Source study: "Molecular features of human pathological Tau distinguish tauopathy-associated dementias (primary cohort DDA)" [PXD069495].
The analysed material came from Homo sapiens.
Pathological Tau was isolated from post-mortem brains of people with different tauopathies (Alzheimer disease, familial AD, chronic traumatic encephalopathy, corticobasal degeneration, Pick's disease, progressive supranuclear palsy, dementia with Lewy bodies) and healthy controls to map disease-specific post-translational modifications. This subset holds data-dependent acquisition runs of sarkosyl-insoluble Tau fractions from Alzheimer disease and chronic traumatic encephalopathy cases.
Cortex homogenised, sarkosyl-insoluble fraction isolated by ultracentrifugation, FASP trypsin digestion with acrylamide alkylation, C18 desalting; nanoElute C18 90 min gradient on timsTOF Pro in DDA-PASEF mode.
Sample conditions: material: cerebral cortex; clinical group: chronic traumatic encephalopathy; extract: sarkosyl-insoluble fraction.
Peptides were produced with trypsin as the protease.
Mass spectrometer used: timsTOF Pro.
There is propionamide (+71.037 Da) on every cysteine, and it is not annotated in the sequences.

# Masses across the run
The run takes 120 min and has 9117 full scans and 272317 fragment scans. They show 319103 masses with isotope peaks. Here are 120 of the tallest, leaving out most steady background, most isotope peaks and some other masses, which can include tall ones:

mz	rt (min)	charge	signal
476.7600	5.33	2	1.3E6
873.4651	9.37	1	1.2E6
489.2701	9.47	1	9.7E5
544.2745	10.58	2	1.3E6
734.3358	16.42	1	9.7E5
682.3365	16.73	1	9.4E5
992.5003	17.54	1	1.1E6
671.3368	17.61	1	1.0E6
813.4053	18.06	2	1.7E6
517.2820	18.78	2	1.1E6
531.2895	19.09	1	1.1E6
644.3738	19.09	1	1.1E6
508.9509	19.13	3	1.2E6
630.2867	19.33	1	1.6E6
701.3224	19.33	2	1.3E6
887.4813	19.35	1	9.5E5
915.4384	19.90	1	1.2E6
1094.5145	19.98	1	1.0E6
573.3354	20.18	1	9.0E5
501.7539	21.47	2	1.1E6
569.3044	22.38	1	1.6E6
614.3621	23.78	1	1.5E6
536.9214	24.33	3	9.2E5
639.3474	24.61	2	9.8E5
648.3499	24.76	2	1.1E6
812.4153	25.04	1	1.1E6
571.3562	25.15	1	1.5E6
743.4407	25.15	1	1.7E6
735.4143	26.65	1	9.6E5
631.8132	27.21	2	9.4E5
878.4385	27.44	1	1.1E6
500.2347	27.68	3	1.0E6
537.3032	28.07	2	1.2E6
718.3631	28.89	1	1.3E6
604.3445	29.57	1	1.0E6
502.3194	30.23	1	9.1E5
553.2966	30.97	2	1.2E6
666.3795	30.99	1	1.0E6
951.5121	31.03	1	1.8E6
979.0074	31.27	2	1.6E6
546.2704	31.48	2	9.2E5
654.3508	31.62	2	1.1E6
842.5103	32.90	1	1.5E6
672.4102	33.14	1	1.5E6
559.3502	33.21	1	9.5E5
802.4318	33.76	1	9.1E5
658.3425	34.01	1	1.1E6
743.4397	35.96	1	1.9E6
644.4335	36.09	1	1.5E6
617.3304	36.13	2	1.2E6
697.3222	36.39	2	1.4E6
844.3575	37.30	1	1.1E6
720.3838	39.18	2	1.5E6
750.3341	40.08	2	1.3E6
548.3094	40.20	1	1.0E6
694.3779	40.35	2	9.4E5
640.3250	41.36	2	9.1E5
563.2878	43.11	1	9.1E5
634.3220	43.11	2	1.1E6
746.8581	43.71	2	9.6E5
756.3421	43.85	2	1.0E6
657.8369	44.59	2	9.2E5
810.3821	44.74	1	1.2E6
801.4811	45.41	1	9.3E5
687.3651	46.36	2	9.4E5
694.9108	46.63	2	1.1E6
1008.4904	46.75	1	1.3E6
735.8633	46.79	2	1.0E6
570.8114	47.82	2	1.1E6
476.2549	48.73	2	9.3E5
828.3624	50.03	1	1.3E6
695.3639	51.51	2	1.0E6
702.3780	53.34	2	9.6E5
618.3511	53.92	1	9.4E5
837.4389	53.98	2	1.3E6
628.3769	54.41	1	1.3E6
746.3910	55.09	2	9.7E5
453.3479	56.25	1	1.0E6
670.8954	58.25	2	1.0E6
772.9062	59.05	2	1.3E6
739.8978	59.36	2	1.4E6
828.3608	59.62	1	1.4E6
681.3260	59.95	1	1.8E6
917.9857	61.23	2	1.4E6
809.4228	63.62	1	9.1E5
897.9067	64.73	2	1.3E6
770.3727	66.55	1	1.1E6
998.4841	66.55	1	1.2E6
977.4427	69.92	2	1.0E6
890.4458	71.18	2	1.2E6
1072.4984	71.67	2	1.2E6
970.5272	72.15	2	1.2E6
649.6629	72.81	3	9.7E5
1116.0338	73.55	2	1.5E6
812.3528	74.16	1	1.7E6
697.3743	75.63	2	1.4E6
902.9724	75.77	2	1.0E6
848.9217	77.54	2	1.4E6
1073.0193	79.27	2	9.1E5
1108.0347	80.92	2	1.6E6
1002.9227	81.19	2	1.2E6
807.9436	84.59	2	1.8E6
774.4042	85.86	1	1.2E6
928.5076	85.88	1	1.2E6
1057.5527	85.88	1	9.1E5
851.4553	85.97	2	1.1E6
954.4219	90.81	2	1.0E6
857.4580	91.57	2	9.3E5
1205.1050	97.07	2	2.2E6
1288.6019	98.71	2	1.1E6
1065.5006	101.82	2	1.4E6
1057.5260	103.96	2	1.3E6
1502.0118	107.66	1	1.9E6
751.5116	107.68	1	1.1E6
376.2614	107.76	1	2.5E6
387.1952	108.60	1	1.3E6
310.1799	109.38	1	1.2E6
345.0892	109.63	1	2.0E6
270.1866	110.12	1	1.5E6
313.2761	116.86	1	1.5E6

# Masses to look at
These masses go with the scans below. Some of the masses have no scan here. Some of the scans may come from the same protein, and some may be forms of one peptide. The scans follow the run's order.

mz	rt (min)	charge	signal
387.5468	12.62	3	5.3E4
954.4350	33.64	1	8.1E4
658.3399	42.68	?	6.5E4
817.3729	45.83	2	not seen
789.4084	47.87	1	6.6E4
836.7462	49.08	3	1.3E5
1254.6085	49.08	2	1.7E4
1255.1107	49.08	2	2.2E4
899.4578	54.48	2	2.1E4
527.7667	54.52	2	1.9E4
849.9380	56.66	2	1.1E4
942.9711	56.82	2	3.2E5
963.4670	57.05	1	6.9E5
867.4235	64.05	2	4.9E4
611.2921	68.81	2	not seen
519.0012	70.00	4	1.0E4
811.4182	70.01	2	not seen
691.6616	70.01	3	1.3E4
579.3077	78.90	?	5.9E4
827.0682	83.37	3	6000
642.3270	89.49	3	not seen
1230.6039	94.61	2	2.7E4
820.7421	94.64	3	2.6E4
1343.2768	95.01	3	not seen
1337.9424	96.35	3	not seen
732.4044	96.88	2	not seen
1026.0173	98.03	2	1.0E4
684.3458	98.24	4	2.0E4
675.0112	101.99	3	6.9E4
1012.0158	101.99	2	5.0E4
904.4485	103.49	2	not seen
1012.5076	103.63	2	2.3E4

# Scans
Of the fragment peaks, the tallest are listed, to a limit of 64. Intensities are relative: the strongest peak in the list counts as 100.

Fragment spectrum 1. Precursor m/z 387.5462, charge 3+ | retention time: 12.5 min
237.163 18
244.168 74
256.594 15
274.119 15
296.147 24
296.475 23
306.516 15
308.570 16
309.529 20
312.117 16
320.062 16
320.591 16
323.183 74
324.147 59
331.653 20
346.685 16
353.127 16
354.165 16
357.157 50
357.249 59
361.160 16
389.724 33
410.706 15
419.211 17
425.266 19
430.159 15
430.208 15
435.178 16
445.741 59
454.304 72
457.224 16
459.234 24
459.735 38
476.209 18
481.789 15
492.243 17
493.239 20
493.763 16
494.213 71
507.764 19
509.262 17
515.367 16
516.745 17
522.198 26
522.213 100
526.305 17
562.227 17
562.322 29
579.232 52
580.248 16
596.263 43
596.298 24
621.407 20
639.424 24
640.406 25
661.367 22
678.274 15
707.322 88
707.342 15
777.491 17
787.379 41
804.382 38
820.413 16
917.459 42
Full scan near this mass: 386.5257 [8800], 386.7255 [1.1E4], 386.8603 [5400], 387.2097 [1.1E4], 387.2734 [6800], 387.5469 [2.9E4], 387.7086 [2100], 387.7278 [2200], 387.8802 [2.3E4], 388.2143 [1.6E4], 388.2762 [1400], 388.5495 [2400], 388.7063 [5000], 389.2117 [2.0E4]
Top hit: [-18.0106]-ESWHGKPLPK - 35%; alternatively none of these - 65%
What each peak is:
* 244.168 = y2
* 357.249 = y3
* 454.304 = y4
* 639.424 = y6
* 481.789 = y8^2+
* 522.213 = b4
* 579.232 = b5
* 707.322 = b6
* 354.165 = b6^2+
* 804.382 = b7
* 917.459 = b8
* 459.234 = b8^2+
* 507.764 = b9^2+
* 357.157 = a3
* 494.213 = a4
* 323.183 = int(HGK)
* 509.262 = int(WHGK)

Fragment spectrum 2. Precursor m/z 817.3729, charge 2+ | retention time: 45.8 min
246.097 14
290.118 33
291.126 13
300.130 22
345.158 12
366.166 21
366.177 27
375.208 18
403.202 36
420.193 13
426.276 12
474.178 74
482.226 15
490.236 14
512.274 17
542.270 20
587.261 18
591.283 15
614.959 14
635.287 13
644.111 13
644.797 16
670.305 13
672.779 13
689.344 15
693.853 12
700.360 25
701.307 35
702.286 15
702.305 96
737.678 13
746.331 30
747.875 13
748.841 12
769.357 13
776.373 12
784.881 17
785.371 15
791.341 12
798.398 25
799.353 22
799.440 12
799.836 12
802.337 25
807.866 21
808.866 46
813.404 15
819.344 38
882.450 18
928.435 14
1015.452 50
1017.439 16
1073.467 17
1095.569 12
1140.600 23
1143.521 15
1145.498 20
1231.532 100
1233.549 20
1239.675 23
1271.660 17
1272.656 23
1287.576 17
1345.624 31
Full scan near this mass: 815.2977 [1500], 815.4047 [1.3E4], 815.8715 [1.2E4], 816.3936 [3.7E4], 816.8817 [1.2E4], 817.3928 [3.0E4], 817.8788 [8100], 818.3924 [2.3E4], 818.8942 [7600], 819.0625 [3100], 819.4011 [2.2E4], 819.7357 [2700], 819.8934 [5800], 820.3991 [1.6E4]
Top hit: M[+15.9949]AAISESNINLCGSH - 99%
What each peak is:
* 300.130 = y3
* 474.178 = y4
* 587.261 = y5
* 701.307 = y6
* 928.435 = y8
* 1015.452 = y9
* 1231.532 = y11
* 290.118 = b3
* 403.202 = b4
* 490.236 = b5
* 802.337 = b8-H2O
* 1143.521 = b11-NH3
* 375.208 = a4
* 785.371 = precursor-CH4SO^2+
* 808.866 = precursor-NH3^2+
* 345.158 = int(LCG)

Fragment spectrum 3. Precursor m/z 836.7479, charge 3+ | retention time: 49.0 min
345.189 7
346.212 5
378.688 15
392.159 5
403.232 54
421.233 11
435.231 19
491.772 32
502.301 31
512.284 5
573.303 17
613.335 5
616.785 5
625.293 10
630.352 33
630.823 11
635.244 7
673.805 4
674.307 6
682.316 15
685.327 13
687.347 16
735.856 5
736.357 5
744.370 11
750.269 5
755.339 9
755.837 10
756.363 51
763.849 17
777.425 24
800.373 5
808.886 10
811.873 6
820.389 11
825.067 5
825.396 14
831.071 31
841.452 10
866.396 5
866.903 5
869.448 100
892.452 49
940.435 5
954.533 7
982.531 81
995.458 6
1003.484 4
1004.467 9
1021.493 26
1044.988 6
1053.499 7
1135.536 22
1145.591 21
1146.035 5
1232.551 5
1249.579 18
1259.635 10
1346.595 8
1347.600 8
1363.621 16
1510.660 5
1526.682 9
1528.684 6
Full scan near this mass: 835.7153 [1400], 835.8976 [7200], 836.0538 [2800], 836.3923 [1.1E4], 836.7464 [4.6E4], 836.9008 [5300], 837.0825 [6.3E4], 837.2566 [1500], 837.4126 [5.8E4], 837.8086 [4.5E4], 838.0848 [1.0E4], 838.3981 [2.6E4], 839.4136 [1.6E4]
Top hit: TSRPENAIIYNNNEDFQVGQAK - 99%
What each peak is:
* 346.212 = y3
* 403.232 = y4
* 502.301 = y5
* 630.352 = y6
* 777.425 = y7
* 892.452 = y8
* 1021.493 = y9
* 1135.536 = y10
* 1249.579 = y11
* 625.293 = y11^2+
* 1363.621 = y12
* 682.316 = y12^2+
* 1526.682 = y13
* 763.849 = y13^2+
* 820.389 = y14^2+
* 345.189 = b3
* 685.327 = b6
* 756.363 = b7
* 378.688 = b7^2+
* 869.448 = b8
* 435.231 = b8^2+
* 982.531 = b9
* 491.772 = b9^2+
* 1145.591 = b10
* 573.303 = b10^2+
* 1259.635 = b11
* 687.347 = b12^2+
* 744.370 = b13^2+
* 808.886 = b14^2+
* 866.396 = b15^2+
* 1053.499 = b18^2+
* 1146.035 = b20^2+
* 613.335 = y6-NH3
* 1003.484 = y9-H2O
* 1004.467 = y9-NH3
* 1232.551 = y11-NH3
* 616.785 = y11-NH3^2+
* 1346.595 = y12-NH3
* 673.805 = y12-NH3^2+
* 755.339 = y13-NH3^2+
* 811.873 = y14-NH3^2+
* 735.856 = b13-NH3^2+
* 800.373 = b14-NH3^2+
* 995.458 = b17-NH3^2+
* 1044.988 = b18-NH3^2+
* 841.452 = a8
* 954.533 = a9
* 831.071 = precursor-NH3^3+
* 392.159 = int(YNN)
* 674.307 = y12-NH3^2+ M+1
* 736.357 = b13-NH3^2+ M+1
* 755.837 = y13-NH3^2+ M+1
* 866.903 = b15^2+ M+1
* 1347.600 = y12-NH3 M+1

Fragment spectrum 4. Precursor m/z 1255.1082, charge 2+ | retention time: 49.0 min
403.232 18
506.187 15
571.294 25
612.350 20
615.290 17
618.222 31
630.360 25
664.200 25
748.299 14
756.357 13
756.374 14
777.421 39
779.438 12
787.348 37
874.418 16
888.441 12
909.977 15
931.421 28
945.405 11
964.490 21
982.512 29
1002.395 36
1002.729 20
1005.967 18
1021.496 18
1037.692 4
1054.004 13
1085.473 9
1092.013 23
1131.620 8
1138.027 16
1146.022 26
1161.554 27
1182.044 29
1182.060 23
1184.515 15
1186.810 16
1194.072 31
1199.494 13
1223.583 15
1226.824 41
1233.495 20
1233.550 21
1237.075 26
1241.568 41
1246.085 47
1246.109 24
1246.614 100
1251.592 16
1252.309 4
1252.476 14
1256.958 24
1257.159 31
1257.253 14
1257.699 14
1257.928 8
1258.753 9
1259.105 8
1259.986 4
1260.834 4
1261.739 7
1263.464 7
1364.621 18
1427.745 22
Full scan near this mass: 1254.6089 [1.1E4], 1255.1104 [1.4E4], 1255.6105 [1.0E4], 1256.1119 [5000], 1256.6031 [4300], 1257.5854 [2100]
Top hit: unidentified

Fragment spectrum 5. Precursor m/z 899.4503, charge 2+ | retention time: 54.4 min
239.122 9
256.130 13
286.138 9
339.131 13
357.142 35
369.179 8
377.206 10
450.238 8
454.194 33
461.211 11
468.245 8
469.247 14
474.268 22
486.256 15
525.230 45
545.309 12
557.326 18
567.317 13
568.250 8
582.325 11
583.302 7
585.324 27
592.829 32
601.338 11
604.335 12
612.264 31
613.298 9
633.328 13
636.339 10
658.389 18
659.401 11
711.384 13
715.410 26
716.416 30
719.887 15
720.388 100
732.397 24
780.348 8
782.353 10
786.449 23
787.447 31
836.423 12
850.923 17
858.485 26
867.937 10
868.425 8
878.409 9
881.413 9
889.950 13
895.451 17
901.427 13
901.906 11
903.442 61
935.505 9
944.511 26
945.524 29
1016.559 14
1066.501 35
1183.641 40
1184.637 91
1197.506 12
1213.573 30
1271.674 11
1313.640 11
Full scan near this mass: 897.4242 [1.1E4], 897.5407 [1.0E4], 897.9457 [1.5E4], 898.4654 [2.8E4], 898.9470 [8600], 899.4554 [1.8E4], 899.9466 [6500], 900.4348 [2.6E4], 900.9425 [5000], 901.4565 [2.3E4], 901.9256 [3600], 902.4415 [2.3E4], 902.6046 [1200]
Top hit: VPTSTVFYPSDGVATEK - 90%
What each peak is:
* 377.206 = y3
* 604.335 = y6
* 903.442 = y9
* 1066.501 = y10
* 1213.573 = y11
* 486.256 = b5
* 585.324 = b6
* 732.397 = b7
* 895.451 = b8
* 468.245 = b5-H2O
* 567.317 = b6-H2O
* 557.326 = a6

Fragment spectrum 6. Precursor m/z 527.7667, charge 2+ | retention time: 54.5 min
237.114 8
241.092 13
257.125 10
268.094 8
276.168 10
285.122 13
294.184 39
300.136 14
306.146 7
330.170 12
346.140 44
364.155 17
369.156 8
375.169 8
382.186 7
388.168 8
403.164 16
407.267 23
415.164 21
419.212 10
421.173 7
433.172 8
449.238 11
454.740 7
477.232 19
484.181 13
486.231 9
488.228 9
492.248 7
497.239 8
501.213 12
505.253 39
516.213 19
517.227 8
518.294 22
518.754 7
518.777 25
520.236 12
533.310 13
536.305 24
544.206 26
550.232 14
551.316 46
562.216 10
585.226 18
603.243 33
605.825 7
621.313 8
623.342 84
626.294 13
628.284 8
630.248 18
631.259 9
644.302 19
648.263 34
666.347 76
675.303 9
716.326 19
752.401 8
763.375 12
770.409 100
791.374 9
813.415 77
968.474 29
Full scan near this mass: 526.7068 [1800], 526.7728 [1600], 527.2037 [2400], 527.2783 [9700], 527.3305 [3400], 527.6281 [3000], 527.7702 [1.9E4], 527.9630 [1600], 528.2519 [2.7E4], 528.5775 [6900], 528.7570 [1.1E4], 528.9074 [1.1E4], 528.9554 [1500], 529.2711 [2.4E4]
Top hit: NST[-18.0106]FSEIFK - 50%; alternatively NS[-18.0106]TFSEIFK - 35%
The peaks do not settle the modification site.
What each peak is (top candidate):
* 294.184 = y2
* 407.267 = y3
* 536.305 = y4
* 623.342 = y5
* 770.409 = y6
* 285.122 = b3
* 648.263 = b6
* 518.294 = y4-H2O
* 752.401 = y6-H2O
* 268.094 = b3-NH3
* 415.164 = b4-NH3
* 501.213 = b5-H2O
* 630.248 = b6-H2O
* 257.125 = a3
* 518.754 = precursor-H2O^2+
* 330.170 = int(SEI)
* 346.140 = int(FSE-H2O)
* 364.155 = int(FSE)
* 477.232 = int(FSEI)

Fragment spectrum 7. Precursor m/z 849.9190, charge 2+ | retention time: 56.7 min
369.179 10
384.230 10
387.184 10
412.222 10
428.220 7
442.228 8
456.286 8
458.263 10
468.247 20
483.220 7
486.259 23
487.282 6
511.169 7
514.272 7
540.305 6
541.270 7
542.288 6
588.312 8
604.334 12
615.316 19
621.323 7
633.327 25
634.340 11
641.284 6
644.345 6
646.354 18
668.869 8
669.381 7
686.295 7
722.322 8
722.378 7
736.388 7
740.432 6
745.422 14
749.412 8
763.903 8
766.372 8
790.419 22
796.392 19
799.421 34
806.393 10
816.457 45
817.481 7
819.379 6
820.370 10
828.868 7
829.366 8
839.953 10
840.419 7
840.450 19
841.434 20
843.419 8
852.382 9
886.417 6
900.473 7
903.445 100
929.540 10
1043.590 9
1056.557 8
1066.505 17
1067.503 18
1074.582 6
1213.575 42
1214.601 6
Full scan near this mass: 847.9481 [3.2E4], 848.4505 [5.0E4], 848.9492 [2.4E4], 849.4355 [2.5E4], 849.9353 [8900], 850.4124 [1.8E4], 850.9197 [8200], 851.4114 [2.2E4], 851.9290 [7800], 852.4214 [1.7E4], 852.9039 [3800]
Compared with scan 5, the neutral mass is about 99.06 Da lighter. Shared peaks include scan 5's y6, y9, y10 and y11. Shifted by that mass: that scan's b5 to 387.184 (b4 here), b6 to 486.259 (b5 here), b7 to 633.327 (b6 here), b8 to 796.392 (b7 here).
Top hit: PTSTVFYPSDGVATEK - 90%
What each peak is:
* 604.334 = y6
* 806.393 = y8
* 903.445 = y9
* 1066.505 = y10
* 1213.575 = y11
* 387.184 = b4
* 486.259 = b5
* 633.327 = b6
* 796.392 = b7
* 886.417 = y9-NH3
* 369.179 = b4-H2O
* 468.247 = b5-H2O
* 615.316 = b6-H2O
* 458.263 = a5
* 1067.503 = y10 M+1

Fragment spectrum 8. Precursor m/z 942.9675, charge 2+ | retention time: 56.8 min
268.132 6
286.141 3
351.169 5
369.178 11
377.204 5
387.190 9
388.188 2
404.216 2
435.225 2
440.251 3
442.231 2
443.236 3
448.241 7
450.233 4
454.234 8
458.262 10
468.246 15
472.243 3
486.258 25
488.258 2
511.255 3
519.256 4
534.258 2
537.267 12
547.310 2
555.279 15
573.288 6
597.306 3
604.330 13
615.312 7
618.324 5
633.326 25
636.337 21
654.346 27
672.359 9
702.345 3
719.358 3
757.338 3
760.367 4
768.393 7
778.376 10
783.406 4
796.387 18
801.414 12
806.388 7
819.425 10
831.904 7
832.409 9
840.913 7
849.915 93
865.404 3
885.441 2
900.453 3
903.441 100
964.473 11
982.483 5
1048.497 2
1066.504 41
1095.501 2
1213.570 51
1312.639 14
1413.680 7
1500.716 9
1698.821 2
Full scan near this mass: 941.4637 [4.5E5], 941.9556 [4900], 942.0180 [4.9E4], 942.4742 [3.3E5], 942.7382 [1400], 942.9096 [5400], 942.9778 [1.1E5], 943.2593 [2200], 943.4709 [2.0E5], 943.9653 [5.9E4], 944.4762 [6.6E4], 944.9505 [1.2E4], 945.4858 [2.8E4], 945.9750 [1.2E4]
Compared with scan 5, this peptide measures about 87.03 Da heavier. The peaks in common include scan 5's y3, y6, y9, y10 and y11. Moved by the same mass: that scan's b5 to 573.288 (b6 here), b6 to 672.359 (b7 here), b7 to 819.425 (b8 here), b8 to 982.483 (b9 here).
Top hit: SVPTSTVFYPSDGVATEK - 99%
What each peak is:
* 377.204 = y3
* 448.241 = y4
* 547.310 = y5
* 604.330 = y6
* 719.358 = y7
* 806.388 = y8
* 903.441 = y9
* 1066.504 = y10
* 1213.570 = y11
* 1312.639 = y12
* 1413.680 = y13
* 1500.716 = y14
* 1698.821 = y16
* 849.915 = y16^2+
* 472.243 = b5
* 573.288 = b6
* 672.359 = b7
* 819.425 = b8
* 982.483 = b9
* 1048.497 = y10-H2O
* 840.913 = y16-H2O^2+
* 454.234 = b5-H2O
* 555.279 = b6-H2O
* 654.346 = b7-H2O
* 801.414 = b8-H2O
* 964.473 = b9-H2O
* 286.141 = int(PTS)
* 387.190 = int(PTST)
* 435.225 = int(STVF)
* 486.258 = int(PTSTV)
* 511.255 = int(TVFY)
* 633.326 = int(PTSTVF)

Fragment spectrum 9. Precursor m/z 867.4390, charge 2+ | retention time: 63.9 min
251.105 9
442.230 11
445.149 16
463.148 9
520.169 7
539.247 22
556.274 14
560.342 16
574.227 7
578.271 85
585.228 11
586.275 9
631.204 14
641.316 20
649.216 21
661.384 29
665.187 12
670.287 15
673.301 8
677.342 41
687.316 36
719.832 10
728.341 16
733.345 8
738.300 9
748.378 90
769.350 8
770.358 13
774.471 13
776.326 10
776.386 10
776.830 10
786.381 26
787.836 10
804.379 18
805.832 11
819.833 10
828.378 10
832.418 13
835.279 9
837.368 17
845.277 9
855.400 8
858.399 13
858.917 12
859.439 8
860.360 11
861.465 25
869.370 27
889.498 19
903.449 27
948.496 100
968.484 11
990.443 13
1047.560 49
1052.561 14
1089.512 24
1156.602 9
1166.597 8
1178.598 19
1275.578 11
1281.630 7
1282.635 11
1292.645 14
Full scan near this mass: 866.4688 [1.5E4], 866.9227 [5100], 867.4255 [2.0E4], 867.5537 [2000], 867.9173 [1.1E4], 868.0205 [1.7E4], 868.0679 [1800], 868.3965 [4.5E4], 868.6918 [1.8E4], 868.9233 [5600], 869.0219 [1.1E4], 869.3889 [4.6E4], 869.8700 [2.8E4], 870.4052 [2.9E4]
Top hit: IAEQNMVSIAVGCATR - 99%
What each peak is:
* 578.271 = y5
* 677.342 = y6
* 748.378 = y7
* 861.465 = y8
* 948.496 = y9
* 1047.560 = y10
* 1178.598 = y11
* 1292.645 = y12
* 442.230 = b4
* 556.274 = b5
* 687.316 = b6
* 786.381 = b7
* 1156.602 = b11
* 539.247 = b5-NH3
* 670.287 = b6-NH3
* 769.350 = b7-NH3
* 855.400 = b8-H2O
* 968.484 = b9-H2O
* 858.917 = precursor-NH3^2+

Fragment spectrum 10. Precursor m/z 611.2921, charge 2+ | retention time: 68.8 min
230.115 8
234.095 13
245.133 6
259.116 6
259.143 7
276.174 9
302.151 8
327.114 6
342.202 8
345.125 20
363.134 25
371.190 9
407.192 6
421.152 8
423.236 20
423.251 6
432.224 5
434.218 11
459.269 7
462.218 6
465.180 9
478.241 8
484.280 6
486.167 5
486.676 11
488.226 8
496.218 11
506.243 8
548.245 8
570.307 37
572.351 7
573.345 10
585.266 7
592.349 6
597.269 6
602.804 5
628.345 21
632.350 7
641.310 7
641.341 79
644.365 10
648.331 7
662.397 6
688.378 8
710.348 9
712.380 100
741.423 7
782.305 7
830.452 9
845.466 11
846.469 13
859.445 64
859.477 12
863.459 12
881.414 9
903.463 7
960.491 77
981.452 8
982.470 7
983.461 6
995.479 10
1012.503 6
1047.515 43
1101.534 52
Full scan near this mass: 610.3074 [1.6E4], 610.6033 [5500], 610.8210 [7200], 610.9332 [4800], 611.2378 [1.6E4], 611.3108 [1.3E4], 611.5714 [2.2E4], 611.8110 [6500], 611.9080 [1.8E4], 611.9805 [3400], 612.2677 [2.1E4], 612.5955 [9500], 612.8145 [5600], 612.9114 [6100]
Top hit: CSTFAAFFTR - 99%
What each peak is:
* 423.236 = y3
* 570.307 = y4
* 641.341 = y5
* 712.380 = y6
* 859.445 = y7
* 960.491 = y8
* 1047.515 = y9
* 363.134 = b3
* 259.143 = y2-NH3
* 345.125 = b3-H2O
* 234.095 = a2
* 407.192 = int(STFA)

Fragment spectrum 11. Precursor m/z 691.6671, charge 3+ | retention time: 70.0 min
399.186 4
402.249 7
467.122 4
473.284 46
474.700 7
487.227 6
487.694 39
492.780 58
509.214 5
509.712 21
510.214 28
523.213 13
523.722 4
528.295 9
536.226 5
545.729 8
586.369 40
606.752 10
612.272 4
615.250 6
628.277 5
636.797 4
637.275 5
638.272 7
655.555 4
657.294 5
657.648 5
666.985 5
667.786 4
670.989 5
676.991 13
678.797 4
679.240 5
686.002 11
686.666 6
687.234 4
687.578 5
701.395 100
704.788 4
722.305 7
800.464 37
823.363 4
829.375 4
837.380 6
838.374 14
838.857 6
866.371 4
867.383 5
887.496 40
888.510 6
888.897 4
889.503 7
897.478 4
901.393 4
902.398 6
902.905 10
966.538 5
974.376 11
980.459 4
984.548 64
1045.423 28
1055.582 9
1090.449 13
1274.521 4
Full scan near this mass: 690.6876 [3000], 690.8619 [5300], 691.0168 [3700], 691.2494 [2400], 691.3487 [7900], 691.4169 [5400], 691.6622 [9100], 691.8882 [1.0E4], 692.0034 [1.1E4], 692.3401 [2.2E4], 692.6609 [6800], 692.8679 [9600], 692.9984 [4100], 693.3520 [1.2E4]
Top hit: ILATPPQEDAPSVDIANIR and an iron(III) ion in place of three protons (+52.911 Da), position not fixed by the fragments - 90%
What each peak is:
* 402.249 = y3
* 473.284 = y4
* 586.369 = y5
* 701.395 = y6
* 800.464 = y7
* 887.496 = y8
* 984.548 = y9
* 492.780 = y9^2+
* 1055.582 = y10
* 528.295 = y10^2+
* 612.272 = y11^2+
* 980.459 = y18^2+
* 966.538 = y9-H2O
* 667.786 = y12-H2O^2+
* 399.186 = int(PSVD)

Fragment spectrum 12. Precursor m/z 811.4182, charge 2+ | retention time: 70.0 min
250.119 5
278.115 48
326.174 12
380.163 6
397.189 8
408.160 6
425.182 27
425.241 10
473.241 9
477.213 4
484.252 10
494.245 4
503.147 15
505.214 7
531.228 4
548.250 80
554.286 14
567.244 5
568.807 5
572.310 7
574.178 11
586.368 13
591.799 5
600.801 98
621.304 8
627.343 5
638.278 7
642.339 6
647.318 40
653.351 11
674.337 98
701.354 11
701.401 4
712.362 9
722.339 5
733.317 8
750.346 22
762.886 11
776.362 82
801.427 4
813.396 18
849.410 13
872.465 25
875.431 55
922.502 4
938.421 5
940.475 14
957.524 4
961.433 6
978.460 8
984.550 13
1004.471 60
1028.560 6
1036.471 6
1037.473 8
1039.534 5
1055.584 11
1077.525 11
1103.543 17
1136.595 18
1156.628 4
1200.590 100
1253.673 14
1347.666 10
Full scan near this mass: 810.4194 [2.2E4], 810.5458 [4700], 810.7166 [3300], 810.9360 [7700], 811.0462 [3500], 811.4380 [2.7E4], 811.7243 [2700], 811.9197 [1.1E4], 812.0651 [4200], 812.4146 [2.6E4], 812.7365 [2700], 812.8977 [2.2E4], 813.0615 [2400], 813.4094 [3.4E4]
Compared with scan 11, the neutral mass is about 451.16 Da lighter. The peaks in common include scan 11's y5, y6, y9 and y10.
Top hit: PPQEDAPSVDIANIR - 65%; alternatively none of these - 35%
What each peak is:
* 586.368 = y5
* 701.401 = y6
* 984.550 = y9
* 1055.584 = y10
* 762.886 = y14^2+
* 567.244 = b5
* 638.278 = b6
* 1036.471 = b10

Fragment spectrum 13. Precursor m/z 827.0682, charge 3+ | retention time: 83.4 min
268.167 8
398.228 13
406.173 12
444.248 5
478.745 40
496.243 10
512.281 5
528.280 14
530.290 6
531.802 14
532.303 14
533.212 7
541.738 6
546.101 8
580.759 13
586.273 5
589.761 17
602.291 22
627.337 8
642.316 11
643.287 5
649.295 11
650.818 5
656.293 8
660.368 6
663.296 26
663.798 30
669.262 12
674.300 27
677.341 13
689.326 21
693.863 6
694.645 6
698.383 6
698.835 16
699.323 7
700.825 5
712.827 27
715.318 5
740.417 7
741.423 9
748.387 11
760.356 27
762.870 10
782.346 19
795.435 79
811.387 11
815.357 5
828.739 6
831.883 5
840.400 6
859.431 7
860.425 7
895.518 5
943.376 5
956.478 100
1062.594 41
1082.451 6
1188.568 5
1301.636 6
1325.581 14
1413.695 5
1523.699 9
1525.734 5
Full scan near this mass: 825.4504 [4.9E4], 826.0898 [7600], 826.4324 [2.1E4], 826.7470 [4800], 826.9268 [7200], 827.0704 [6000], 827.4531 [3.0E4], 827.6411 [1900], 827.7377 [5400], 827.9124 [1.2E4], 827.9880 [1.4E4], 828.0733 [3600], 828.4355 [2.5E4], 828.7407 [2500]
Top hit: FIECYIAEQNM[+15.9949]VSIAVGCATR isolated at M+3 - 55%; alternatively none of these - 45%
What each peak is:
* 677.341 = y6
* 748.387 = y7
* 840.400 = b6

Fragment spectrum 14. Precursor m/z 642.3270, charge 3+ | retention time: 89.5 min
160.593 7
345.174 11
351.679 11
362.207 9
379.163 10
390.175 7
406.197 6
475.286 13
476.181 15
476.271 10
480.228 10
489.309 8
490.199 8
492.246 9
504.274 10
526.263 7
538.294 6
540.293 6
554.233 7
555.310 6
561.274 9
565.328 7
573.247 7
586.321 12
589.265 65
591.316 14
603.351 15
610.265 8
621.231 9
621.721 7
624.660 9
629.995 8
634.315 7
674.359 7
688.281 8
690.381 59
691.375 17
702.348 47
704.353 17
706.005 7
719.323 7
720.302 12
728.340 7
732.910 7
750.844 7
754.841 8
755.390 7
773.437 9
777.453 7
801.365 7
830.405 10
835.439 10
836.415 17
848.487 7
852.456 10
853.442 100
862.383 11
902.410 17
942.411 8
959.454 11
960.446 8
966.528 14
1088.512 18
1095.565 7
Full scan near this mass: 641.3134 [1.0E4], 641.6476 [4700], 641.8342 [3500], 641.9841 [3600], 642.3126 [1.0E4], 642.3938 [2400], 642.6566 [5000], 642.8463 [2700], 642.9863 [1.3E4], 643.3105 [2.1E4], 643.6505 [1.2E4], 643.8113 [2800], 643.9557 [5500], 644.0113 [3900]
Top hit: M[+15.9949]AEQIIQEIYSQIQSK - 99%
What each peak is:
* 362.207 = y3
* 475.286 = y4
* 603.351 = y5
* 690.381 = y6
* 853.442 = y7
* 966.528 = y8
* 1095.565 = y9
* 476.181 = b4
* 589.265 = b5
* 702.348 = b6
* 830.405 = b7
* 959.454 = b8
* 345.174 = y3-NH3
* 586.321 = y5-NH3
* 835.439 = y7-H2O
* 836.415 = y7-NH3
* 942.411 = b8-NH3
* 561.274 = a5
* 674.359 = a6
* 379.163 = int(YSQ)
* 406.197 = int(EIY)
* 492.246 = int(IYSQ)

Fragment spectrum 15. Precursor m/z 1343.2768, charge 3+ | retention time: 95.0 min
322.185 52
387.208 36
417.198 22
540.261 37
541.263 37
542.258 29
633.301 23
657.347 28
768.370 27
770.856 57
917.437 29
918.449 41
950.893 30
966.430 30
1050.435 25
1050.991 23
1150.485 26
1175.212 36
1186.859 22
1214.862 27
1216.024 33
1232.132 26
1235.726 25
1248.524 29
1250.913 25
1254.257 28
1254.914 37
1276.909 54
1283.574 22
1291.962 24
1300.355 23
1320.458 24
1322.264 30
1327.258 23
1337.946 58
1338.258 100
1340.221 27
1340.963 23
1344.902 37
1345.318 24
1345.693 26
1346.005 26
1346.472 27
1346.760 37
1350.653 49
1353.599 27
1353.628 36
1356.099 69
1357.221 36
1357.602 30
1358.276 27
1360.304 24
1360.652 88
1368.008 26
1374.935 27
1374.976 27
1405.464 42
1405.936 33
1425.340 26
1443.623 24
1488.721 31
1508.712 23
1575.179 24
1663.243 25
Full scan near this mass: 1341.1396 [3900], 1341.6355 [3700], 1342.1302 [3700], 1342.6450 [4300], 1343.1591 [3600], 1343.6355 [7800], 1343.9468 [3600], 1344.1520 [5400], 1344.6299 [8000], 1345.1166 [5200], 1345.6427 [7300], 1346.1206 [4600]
Top hit: MAAISESNINLCGSHCGVSIGEDGPSQM[+15.9949]ALEDLAM[+15.9949]FR - 90%
What each peak is:
* 322.185 = y2
* 540.261 = y4
* 768.370 = y6
* 541.263 = y9^2+
* 770.856 = y13^2+
* 1283.574 = y23^2+
* 387.208 = b4
* 917.437 = b9
* 1216.024 = b23^2+
* 1357.602 = b13-H2O

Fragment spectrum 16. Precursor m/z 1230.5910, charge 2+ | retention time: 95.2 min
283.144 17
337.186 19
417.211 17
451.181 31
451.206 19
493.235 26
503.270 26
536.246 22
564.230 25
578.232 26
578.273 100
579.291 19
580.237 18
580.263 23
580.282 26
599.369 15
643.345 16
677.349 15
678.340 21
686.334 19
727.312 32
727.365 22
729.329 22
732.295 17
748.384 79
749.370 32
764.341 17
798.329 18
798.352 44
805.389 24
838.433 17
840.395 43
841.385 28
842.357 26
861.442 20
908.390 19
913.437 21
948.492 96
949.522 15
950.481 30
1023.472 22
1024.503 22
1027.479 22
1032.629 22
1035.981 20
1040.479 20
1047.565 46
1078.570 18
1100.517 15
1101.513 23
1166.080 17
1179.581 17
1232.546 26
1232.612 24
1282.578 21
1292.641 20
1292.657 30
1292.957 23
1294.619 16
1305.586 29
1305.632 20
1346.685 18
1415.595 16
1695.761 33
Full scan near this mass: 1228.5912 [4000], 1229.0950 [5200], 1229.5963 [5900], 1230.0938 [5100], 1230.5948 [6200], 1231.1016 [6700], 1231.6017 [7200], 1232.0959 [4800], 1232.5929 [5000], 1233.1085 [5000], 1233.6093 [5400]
Relative to scan 9, this peptide measures about 726.30 Da heavier. The peaks in common include scan 9's y5, y6, y7, y9, y10 and y12. Moved by the same mass: scan 9's b5 to 1282.578 (b10 here).
Top hit: FIECYIAEQNMVSIAVGCATR - 99%
What each peak is:
* 578.273 = y5
* 677.349 = y6
* 748.384 = y7
* 948.492 = y9
* 1047.565 = y10
* 1292.641 = y12
* 1035.981 = y18^2+
* 1100.517 = y19^2+
* 727.312 = b5
* 840.395 = b6
* 1040.479 = b8
* 1282.578 = b10
* 1027.479 = y18-NH3^2+
* 1695.761 = b14-NH3

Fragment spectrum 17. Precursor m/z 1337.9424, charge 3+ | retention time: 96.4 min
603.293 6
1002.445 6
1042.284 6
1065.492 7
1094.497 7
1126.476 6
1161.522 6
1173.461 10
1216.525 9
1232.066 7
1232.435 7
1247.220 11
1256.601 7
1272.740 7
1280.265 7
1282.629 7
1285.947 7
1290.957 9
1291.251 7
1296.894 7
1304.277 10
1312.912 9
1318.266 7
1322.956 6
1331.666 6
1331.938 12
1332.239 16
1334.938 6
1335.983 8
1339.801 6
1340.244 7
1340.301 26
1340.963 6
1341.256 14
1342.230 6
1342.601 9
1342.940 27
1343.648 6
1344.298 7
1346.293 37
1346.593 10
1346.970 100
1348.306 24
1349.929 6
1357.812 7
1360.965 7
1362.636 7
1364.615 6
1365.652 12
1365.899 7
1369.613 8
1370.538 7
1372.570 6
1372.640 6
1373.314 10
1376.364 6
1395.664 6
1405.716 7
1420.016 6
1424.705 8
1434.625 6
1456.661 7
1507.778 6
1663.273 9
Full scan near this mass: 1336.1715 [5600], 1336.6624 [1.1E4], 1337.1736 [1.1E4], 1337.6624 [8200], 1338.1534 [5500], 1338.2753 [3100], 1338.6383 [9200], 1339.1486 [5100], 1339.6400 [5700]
Top hit: MAAISESNINLCGSHCGVSIGEDGPSQM[+15.9949]ALEDLAMFR - 40%; alternatively MAAISESNINLCGSHCGVSIGEDGPSQMALEDLAM[+15.9949]FR - 20%; alternatively none of these - 40%
The peaks do not settle the modification site.
What each peak is (top candidate):
* 1434.625 = y26^2+
* 1065.492 = b20^2+
* 1331.938 = precursor-H2O^3+
* 1332.239 = precursor-NH3^3+

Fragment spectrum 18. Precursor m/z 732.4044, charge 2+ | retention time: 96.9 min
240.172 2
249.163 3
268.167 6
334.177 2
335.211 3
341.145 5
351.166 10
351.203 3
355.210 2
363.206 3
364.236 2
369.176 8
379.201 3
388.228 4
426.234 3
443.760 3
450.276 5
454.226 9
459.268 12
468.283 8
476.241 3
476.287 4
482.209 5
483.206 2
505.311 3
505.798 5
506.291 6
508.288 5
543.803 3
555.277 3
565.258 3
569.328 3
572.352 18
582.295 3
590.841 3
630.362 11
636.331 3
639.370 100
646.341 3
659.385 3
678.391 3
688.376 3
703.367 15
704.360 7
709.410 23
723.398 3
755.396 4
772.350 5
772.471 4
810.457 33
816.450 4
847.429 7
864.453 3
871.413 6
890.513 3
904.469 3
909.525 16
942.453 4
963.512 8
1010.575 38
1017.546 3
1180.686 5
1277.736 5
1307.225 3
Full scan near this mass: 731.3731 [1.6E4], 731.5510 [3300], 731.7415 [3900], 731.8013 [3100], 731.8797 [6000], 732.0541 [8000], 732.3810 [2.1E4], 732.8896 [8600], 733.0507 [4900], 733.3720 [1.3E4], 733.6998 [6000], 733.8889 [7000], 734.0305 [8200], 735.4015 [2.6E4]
Top hit: GEPGITVTHLAVNR - 99%
What each peak is:
* 388.228 = y3
* 459.268 = y4
* 572.352 = y5
* 709.410 = y6
* 810.457 = y7
* 909.525 = y8
* 1010.575 = y9
* 1180.686 = y11
* 590.841 = y11^2+
* 1277.736 = y12
* 639.370 = y12^2+
* 341.145 = b4
* 454.226 = b5
* 555.277 = b6
* 755.396 = b8
* 630.362 = y12-H2O^2+
* 636.331 = b7-H2O
* 426.234 = a5
* 723.398 = precursor-H2O^2+
* 268.167 = int(PGI)
* 468.283 = int(PGITV)
* 569.328 = int(PGITVT)

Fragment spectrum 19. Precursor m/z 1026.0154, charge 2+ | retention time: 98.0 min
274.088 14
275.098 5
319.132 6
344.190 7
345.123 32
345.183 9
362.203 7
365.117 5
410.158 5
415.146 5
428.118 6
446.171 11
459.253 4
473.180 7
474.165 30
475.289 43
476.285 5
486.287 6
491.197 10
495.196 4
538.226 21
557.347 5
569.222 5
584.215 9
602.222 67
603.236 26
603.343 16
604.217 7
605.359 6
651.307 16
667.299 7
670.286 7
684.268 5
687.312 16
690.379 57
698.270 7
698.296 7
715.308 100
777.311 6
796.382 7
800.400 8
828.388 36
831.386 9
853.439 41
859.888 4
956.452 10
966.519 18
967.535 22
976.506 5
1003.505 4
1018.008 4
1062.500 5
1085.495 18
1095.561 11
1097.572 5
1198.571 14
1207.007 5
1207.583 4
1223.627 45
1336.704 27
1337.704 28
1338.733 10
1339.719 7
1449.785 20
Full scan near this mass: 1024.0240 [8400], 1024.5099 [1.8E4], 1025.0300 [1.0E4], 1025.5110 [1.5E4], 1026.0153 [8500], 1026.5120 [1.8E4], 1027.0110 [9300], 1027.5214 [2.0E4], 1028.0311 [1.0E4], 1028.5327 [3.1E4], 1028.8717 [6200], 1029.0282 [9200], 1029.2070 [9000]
Against scan 14, the neutral mass is about 126.06 Da heavier. Recurring here: that scan's y3, y4, y5, y6, y7, y8 and y9. Moved by the same mass: that scan's b5 to 715.308 (b6 here), b6 to 828.388 (b7 here), b7 to 956.452 (b8 here), b8 to 1085.495 (b9 here).
Top hit: [+27.9949]-NMAEQIIQEIYSQIQSK - 90%
What each peak is:
* 362.203 = y3
* 475.289 = y4
* 603.343 = y5
* 690.379 = y6
* 853.439 = y7
* 966.519 = y8
* 1095.561 = y9
* 1223.627 = y10
* 1336.704 = y11
* 1449.785 = y12
* 274.088 = b2
* 345.123 = b3
* 474.165 = b4
* 602.222 = b5
* 715.308 = b6
* 828.388 = b7
* 956.452 = b8
* 1085.495 = b9
* 1198.571 = b10
* 344.190 = y3-H2O
* 345.183 = y3-NH3
* 584.215 = b5-H2O
* 698.270 = b6-NH3
* 446.171 = a4
* 687.312 = a6
* 800.400 = a7
* 1337.704 = y11 M+1

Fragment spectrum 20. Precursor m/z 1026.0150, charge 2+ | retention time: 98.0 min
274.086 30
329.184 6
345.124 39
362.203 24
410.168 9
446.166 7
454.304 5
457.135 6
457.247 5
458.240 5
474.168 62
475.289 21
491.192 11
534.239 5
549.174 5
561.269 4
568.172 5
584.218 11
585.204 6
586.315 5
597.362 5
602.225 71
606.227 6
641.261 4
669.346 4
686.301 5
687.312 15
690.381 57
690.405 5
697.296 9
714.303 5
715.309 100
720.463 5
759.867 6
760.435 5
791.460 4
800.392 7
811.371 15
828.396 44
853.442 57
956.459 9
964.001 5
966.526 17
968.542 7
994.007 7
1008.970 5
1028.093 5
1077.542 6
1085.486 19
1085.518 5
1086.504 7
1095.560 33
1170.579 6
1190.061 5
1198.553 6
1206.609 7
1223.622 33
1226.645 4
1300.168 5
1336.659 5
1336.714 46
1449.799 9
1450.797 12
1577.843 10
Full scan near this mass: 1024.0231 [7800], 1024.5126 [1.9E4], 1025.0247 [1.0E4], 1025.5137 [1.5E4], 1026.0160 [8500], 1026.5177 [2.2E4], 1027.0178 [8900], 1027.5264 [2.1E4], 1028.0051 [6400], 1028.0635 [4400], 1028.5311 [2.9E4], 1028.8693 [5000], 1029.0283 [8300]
Same precursor as scan 19 and at about the same time. Shared peaks include scan 19's y4, y6, y7, y8, y9, y10, y11 and y12.
Top hit: [+27.9949]-NMAEQIIQEIYSQIQSK - 90%
What each peak is:
* 362.203 = y3
* 475.289 = y4
* 690.381 = y6
* 853.442 = y7
* 966.526 = y8
* 1095.560 = y9
* 1223.622 = y10
* 1336.714 = y11
* 1449.799 = y12
* 1577.843 = y13
* 274.086 = b2
* 345.124 = b3
* 474.168 = b4
* 602.225 = b5
* 715.309 = b6
* 828.396 = b7
* 956.459 = b8
* 1085.486 = b9
* 586.315 = y5-NH3
* 1206.609 = y10-NH3
* 457.135 = b4-NH3
* 584.218 = b5-H2O
* 585.204 = b5-NH3
* 697.296 = b6-H2O
* 811.371 = b7-NH3
* 687.312 = a6
* 329.184 = int(SQI)
* 1450.797 = y12 M+1

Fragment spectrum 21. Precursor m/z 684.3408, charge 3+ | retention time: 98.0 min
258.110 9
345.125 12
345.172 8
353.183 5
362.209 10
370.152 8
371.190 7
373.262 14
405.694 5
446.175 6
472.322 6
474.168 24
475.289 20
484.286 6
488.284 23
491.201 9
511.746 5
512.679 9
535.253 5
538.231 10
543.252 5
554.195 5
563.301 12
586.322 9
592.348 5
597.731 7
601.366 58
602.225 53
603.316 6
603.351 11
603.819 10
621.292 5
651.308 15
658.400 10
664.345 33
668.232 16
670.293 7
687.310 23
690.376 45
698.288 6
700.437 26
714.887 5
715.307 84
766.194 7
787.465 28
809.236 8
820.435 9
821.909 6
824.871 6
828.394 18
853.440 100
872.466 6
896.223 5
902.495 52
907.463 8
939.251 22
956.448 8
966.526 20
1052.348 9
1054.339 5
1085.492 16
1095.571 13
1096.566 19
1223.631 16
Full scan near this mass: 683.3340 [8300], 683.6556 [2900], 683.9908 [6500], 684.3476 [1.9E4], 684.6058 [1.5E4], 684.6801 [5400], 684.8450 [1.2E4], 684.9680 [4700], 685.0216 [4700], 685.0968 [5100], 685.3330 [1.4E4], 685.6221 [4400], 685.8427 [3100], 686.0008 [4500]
Same neutral mass as scan 20, in a different charge state and at about the same time. Recurring here: scan 20's b9, y3, y4, y6, y7, y8, y9 and y10.
Top hit: [+27.9949]-NMAEQIIQEIYSQIQSK - 85%; alternatively none of these - 15%
What each peak is:
* 362.209 = y3
* 475.289 = y4
* 603.351 = y5
* 690.376 = y6
* 853.440 = y7
* 966.526 = y8
* 1095.571 = y9
* 1223.631 = y10
* 345.125 = b3
* 474.168 = b4
* 602.225 = b5
* 715.307 = b6
* 828.394 = b7
* 956.448 = b8
* 1085.492 = b9
* 345.172 = y3-NH3
* 586.322 = y5-NH3
* 603.316 = y10-H2O^2+
* 698.288 = b6-NH3
* 687.310 = a6
* 258.110 = int(EQ)
* 353.183 = int(EQI-H2O)
* 371.190 = int(EQI)

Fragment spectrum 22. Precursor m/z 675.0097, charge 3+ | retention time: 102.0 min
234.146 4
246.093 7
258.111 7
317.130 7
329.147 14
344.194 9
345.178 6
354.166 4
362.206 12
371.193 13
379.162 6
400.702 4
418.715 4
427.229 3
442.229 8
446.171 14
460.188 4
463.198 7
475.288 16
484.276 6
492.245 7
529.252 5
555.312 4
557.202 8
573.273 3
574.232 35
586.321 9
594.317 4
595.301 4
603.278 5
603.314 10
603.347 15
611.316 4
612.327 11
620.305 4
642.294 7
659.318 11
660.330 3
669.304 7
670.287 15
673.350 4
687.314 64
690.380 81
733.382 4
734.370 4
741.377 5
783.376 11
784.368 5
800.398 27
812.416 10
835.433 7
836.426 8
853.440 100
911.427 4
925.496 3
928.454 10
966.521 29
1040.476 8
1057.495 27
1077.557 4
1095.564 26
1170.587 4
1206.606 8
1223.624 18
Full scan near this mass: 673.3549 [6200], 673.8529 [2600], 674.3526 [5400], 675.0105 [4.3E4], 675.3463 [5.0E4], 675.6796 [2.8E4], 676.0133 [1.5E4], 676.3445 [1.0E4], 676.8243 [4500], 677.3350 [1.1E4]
Compared with scan 21, this peptide measures about 27.99 Da lighter. Shared peaks include that scan's y3, y4, y5, y6, y7, y8, y9 and y10. Shifted by that mass: that scan's b3 to 317.130, b4 to 446.171, b5 to 574.232, b6 to 687.314, b7 to 800.398.
Top hit: NMAEQIIQEIYSQIQSK - 99%
What each peak is:
* 234.146 = y2
* 362.206 = y3
* 475.288 = y4
* 603.347 = y5
* 690.380 = y6
* 853.440 = y7
* 427.229 = y7^2+
* 966.521 = y8
* 1095.564 = y9
* 1223.624 = y10
* 612.327 = y10^2+
* 246.093 = b2
* 317.130 = b3
* 446.171 = b4
* 574.232 = b5
* 687.314 = b6
* 800.398 = b7
* 928.454 = b8
* 1057.495 = b9
* 1170.587 = b10
* 344.194 = y3-H2O
* 345.178 = y3-NH3
* 586.321 = y5-NH3
* 673.350 = y6-NH3
* 835.433 = y7-H2O
* 836.426 = y7-NH3
* 418.715 = y7-NH3^2+
* 1077.557 = y9-H2O
* 1206.606 = y10-NH3
* 603.314 = y10-H2O^2+
* 557.202 = b5-NH3
* 669.304 = b6-H2O
* 670.287 = b6-NH3
* 783.376 = b7-NH3
* 911.427 = b8-NH3
* 1040.476 = b9-NH3
* 659.318 = a6
* 258.111 = int(EQ)
* 329.147 = int(AEQ)
* 371.193 = int(EQI)
* 379.162 = int(YSQ)
* 442.229 = int(AEQI)
* 460.188 = int(MAEQ)
* 484.276 = int(EQII)
* 492.245 = int(IYSQ)

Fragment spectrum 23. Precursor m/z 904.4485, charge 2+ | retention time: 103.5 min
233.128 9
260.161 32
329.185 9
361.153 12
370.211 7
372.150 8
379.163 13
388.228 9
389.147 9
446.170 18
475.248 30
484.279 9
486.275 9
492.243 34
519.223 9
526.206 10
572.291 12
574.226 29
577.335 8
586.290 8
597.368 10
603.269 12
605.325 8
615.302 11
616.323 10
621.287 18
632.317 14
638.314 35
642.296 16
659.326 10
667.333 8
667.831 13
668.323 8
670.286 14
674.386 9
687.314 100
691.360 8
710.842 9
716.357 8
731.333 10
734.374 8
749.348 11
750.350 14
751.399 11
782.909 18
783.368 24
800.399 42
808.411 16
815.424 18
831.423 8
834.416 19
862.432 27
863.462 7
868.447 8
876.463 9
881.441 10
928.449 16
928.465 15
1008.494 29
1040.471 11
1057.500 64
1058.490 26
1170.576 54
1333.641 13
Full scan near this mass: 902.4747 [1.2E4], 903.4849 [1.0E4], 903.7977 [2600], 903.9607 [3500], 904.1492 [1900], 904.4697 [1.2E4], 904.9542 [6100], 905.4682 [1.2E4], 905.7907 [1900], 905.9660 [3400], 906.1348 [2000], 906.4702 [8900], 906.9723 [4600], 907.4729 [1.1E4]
Compared with scan 22, this peptide measures about 215.12 Da lighter. The peaks in common include that scan's b4, b5, b6, b7, b8, b9 and b10. Shifted by that mass: that scan's y4 to 260.161 (y2 here), y6 to 475.248 (y4 here), y7 to 638.314 (y5 here), y8 to 751.399 (y6 here), y10 to 1008.494 (y8 here).
Top hit: NMAEQIIQEIYSQIQ - 99%
What each peak is:
* 260.161 = y2
* 475.248 = y4
* 638.314 = y5
* 751.399 = y6
* 1008.494 = y8
* 446.170 = b4
* 574.226 = b5
* 687.314 = b6
* 800.399 = b7
* 928.449 = b8
* 1057.500 = b9
* 1170.576 = b10
* 1333.641 = b11
* 370.211 = y3-H2O
* 621.287 = y5-NH3
* 734.374 = y6-NH3
* 862.432 = y7-H2O
* 670.286 = b6-NH3
* 783.368 = b7-NH3
* 1040.471 = b9-NH3
* 361.153 = int(YSQ-H2O)
* 379.163 = int(YSQ)
* 484.279 = int(EQII)
* 492.243 = int(IYSQ)

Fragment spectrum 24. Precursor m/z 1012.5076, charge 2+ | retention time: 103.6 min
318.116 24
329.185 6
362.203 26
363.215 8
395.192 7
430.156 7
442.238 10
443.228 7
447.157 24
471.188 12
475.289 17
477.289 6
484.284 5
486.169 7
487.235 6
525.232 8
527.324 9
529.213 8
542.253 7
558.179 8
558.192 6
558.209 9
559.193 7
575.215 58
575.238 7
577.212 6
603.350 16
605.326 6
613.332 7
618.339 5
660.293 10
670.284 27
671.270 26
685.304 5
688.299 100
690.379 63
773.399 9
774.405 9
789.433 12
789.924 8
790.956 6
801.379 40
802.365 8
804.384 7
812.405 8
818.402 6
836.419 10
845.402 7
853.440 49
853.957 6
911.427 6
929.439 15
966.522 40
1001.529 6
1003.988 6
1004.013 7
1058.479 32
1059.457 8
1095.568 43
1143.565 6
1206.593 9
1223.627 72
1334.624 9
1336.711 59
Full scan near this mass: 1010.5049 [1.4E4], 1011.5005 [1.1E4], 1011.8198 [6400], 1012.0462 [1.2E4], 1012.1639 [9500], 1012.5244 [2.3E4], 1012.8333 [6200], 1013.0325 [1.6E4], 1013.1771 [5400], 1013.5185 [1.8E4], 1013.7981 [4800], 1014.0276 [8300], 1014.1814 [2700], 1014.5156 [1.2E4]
Compared with scan 22, the neutral mass is about 0.99 Da heavier. The peaks in common include that scan's y3, y4, y5, y6, y7, y8, y9 and y10. Shifted by that mass: that scan's b3 to 318.116, b4 to 447.157, b5 to 575.215, b6 to 688.299, b7 to 801.379.
Top hit: N[+0.9840]MAEQIIQEIYSQIQSK - 98%
What each peak is:
* 362.203 = y3
* 475.289 = y4
* 603.350 = y5
* 690.379 = y6
* 853.440 = y7
* 966.522 = y8
* 1095.568 = y9
* 1223.627 = y10
* 1336.711 = y11
* 789.433 = y13^2+
* 853.957 = y14^2+
* 318.116 = b3
* 447.157 = b4
* 575.215 = b5
* 688.299 = b6
* 801.379 = b7
* 929.439 = b8
* 1058.479 = b9
* 1334.624 = b11
* 836.419 = y7-NH3
* 1206.593 = y10-NH3
* 558.192 = b5-NH3
* 670.284 = b6-H2O
* 671.270 = b6-NH3
* 911.427 = b8-H2O
* 1003.988 = precursor-NH3^2+
* 329.185 = int(SQI)

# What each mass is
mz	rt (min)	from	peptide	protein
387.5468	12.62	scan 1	[-18.0106]-ESWHGKPLPK (only a guess)	TKT, if the peptide is right
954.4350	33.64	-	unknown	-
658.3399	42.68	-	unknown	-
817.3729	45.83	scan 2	M[+15.9949]AAISESNINLCGSH	TKT
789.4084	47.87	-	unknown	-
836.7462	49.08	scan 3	TSRPENAIIYNNNEDFQVGQAK	TKT
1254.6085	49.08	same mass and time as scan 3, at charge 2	TSRPENAIIYNNNEDFQVGQAK	TKT
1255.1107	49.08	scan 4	unknown	-
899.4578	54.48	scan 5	VPTSTVFYPSDGVATEK	TKT
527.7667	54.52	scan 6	NST[-18.0106]FSEIFK (site uncertain)	TKT
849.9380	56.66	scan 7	PTSTVFYPSDGVATEK	TKT
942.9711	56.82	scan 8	SVPTSTVFYPSDGVATEK	TKT
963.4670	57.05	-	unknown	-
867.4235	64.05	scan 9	IAEQNMVSIAVGCATR	TKT
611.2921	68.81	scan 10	CSTFAAFFTR	TKT
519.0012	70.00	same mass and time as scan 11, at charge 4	ILATPPQEDAPSVDIANIR, carrying an iron(III) ion in place of three protons (+52.911 Da) at an undetermined site	TKT
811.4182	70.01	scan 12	PPQEDAPSVDIANIR (uncertain)	TKT, if the peptide is right
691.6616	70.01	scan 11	ILATPPQEDAPSVDIANIR with an iron(III) ion in place of three protons (+52.911 Da); the site is not settled	TKT
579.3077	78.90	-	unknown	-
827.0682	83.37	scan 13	FIECYIAEQNM[+15.9949]VSIAVGCATR isolated at M+3 (uncertain)	TKT, if the peptide is right
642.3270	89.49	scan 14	M[+15.9949]AEQIIQEIYSQIQSK	TKT
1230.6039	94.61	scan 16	FIECYIAEQNMVSIAVGCATR	TKT
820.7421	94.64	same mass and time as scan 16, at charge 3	FIECYIAEQNMVSIAVGCATR	TKT
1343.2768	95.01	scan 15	MAAISESNINLCGSHCGVSIGEDGPSQM[+15.9949]ALEDLAM[+15.9949]FR	TKT
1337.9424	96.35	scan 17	MAAISESNINLCGSHCGVSIGEDGPSQM[+15.9949]ALEDLAMFR (only a guess)	TKT, if the peptide is right
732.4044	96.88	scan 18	GEPGITVTHLAVNR	TKT
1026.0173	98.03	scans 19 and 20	[+27.9949]-NMAEQIIQEIYSQIQSK	TKT
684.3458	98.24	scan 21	[+27.9949]-NMAEQIIQEIYSQIQSK	TKT
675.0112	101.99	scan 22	NMAEQIIQEIYSQIQSK	TKT
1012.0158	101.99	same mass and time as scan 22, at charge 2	NMAEQIIQEIYSQIQSK	TKT
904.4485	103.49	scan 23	NMAEQIIQEIYSQIQ	TKT
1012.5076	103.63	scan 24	N[+0.9840]MAEQIIQEIYSQIQSK	TKT

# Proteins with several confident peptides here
- Scans 2, 3, 5, 6, 7, 8, 9, 10, 11, 14, 15, 16, 18, 19, 20, 21, 22, 23 and 24: 15 peptides of Transketolase (TKT, P29401). These scans cover residues 265-281, 284-302, 344-352, 359-379, 386-395, 402-456, 472-493 and 578-591 of its 623 residues. Scans 1, 12, 13 and 17 may belong here too.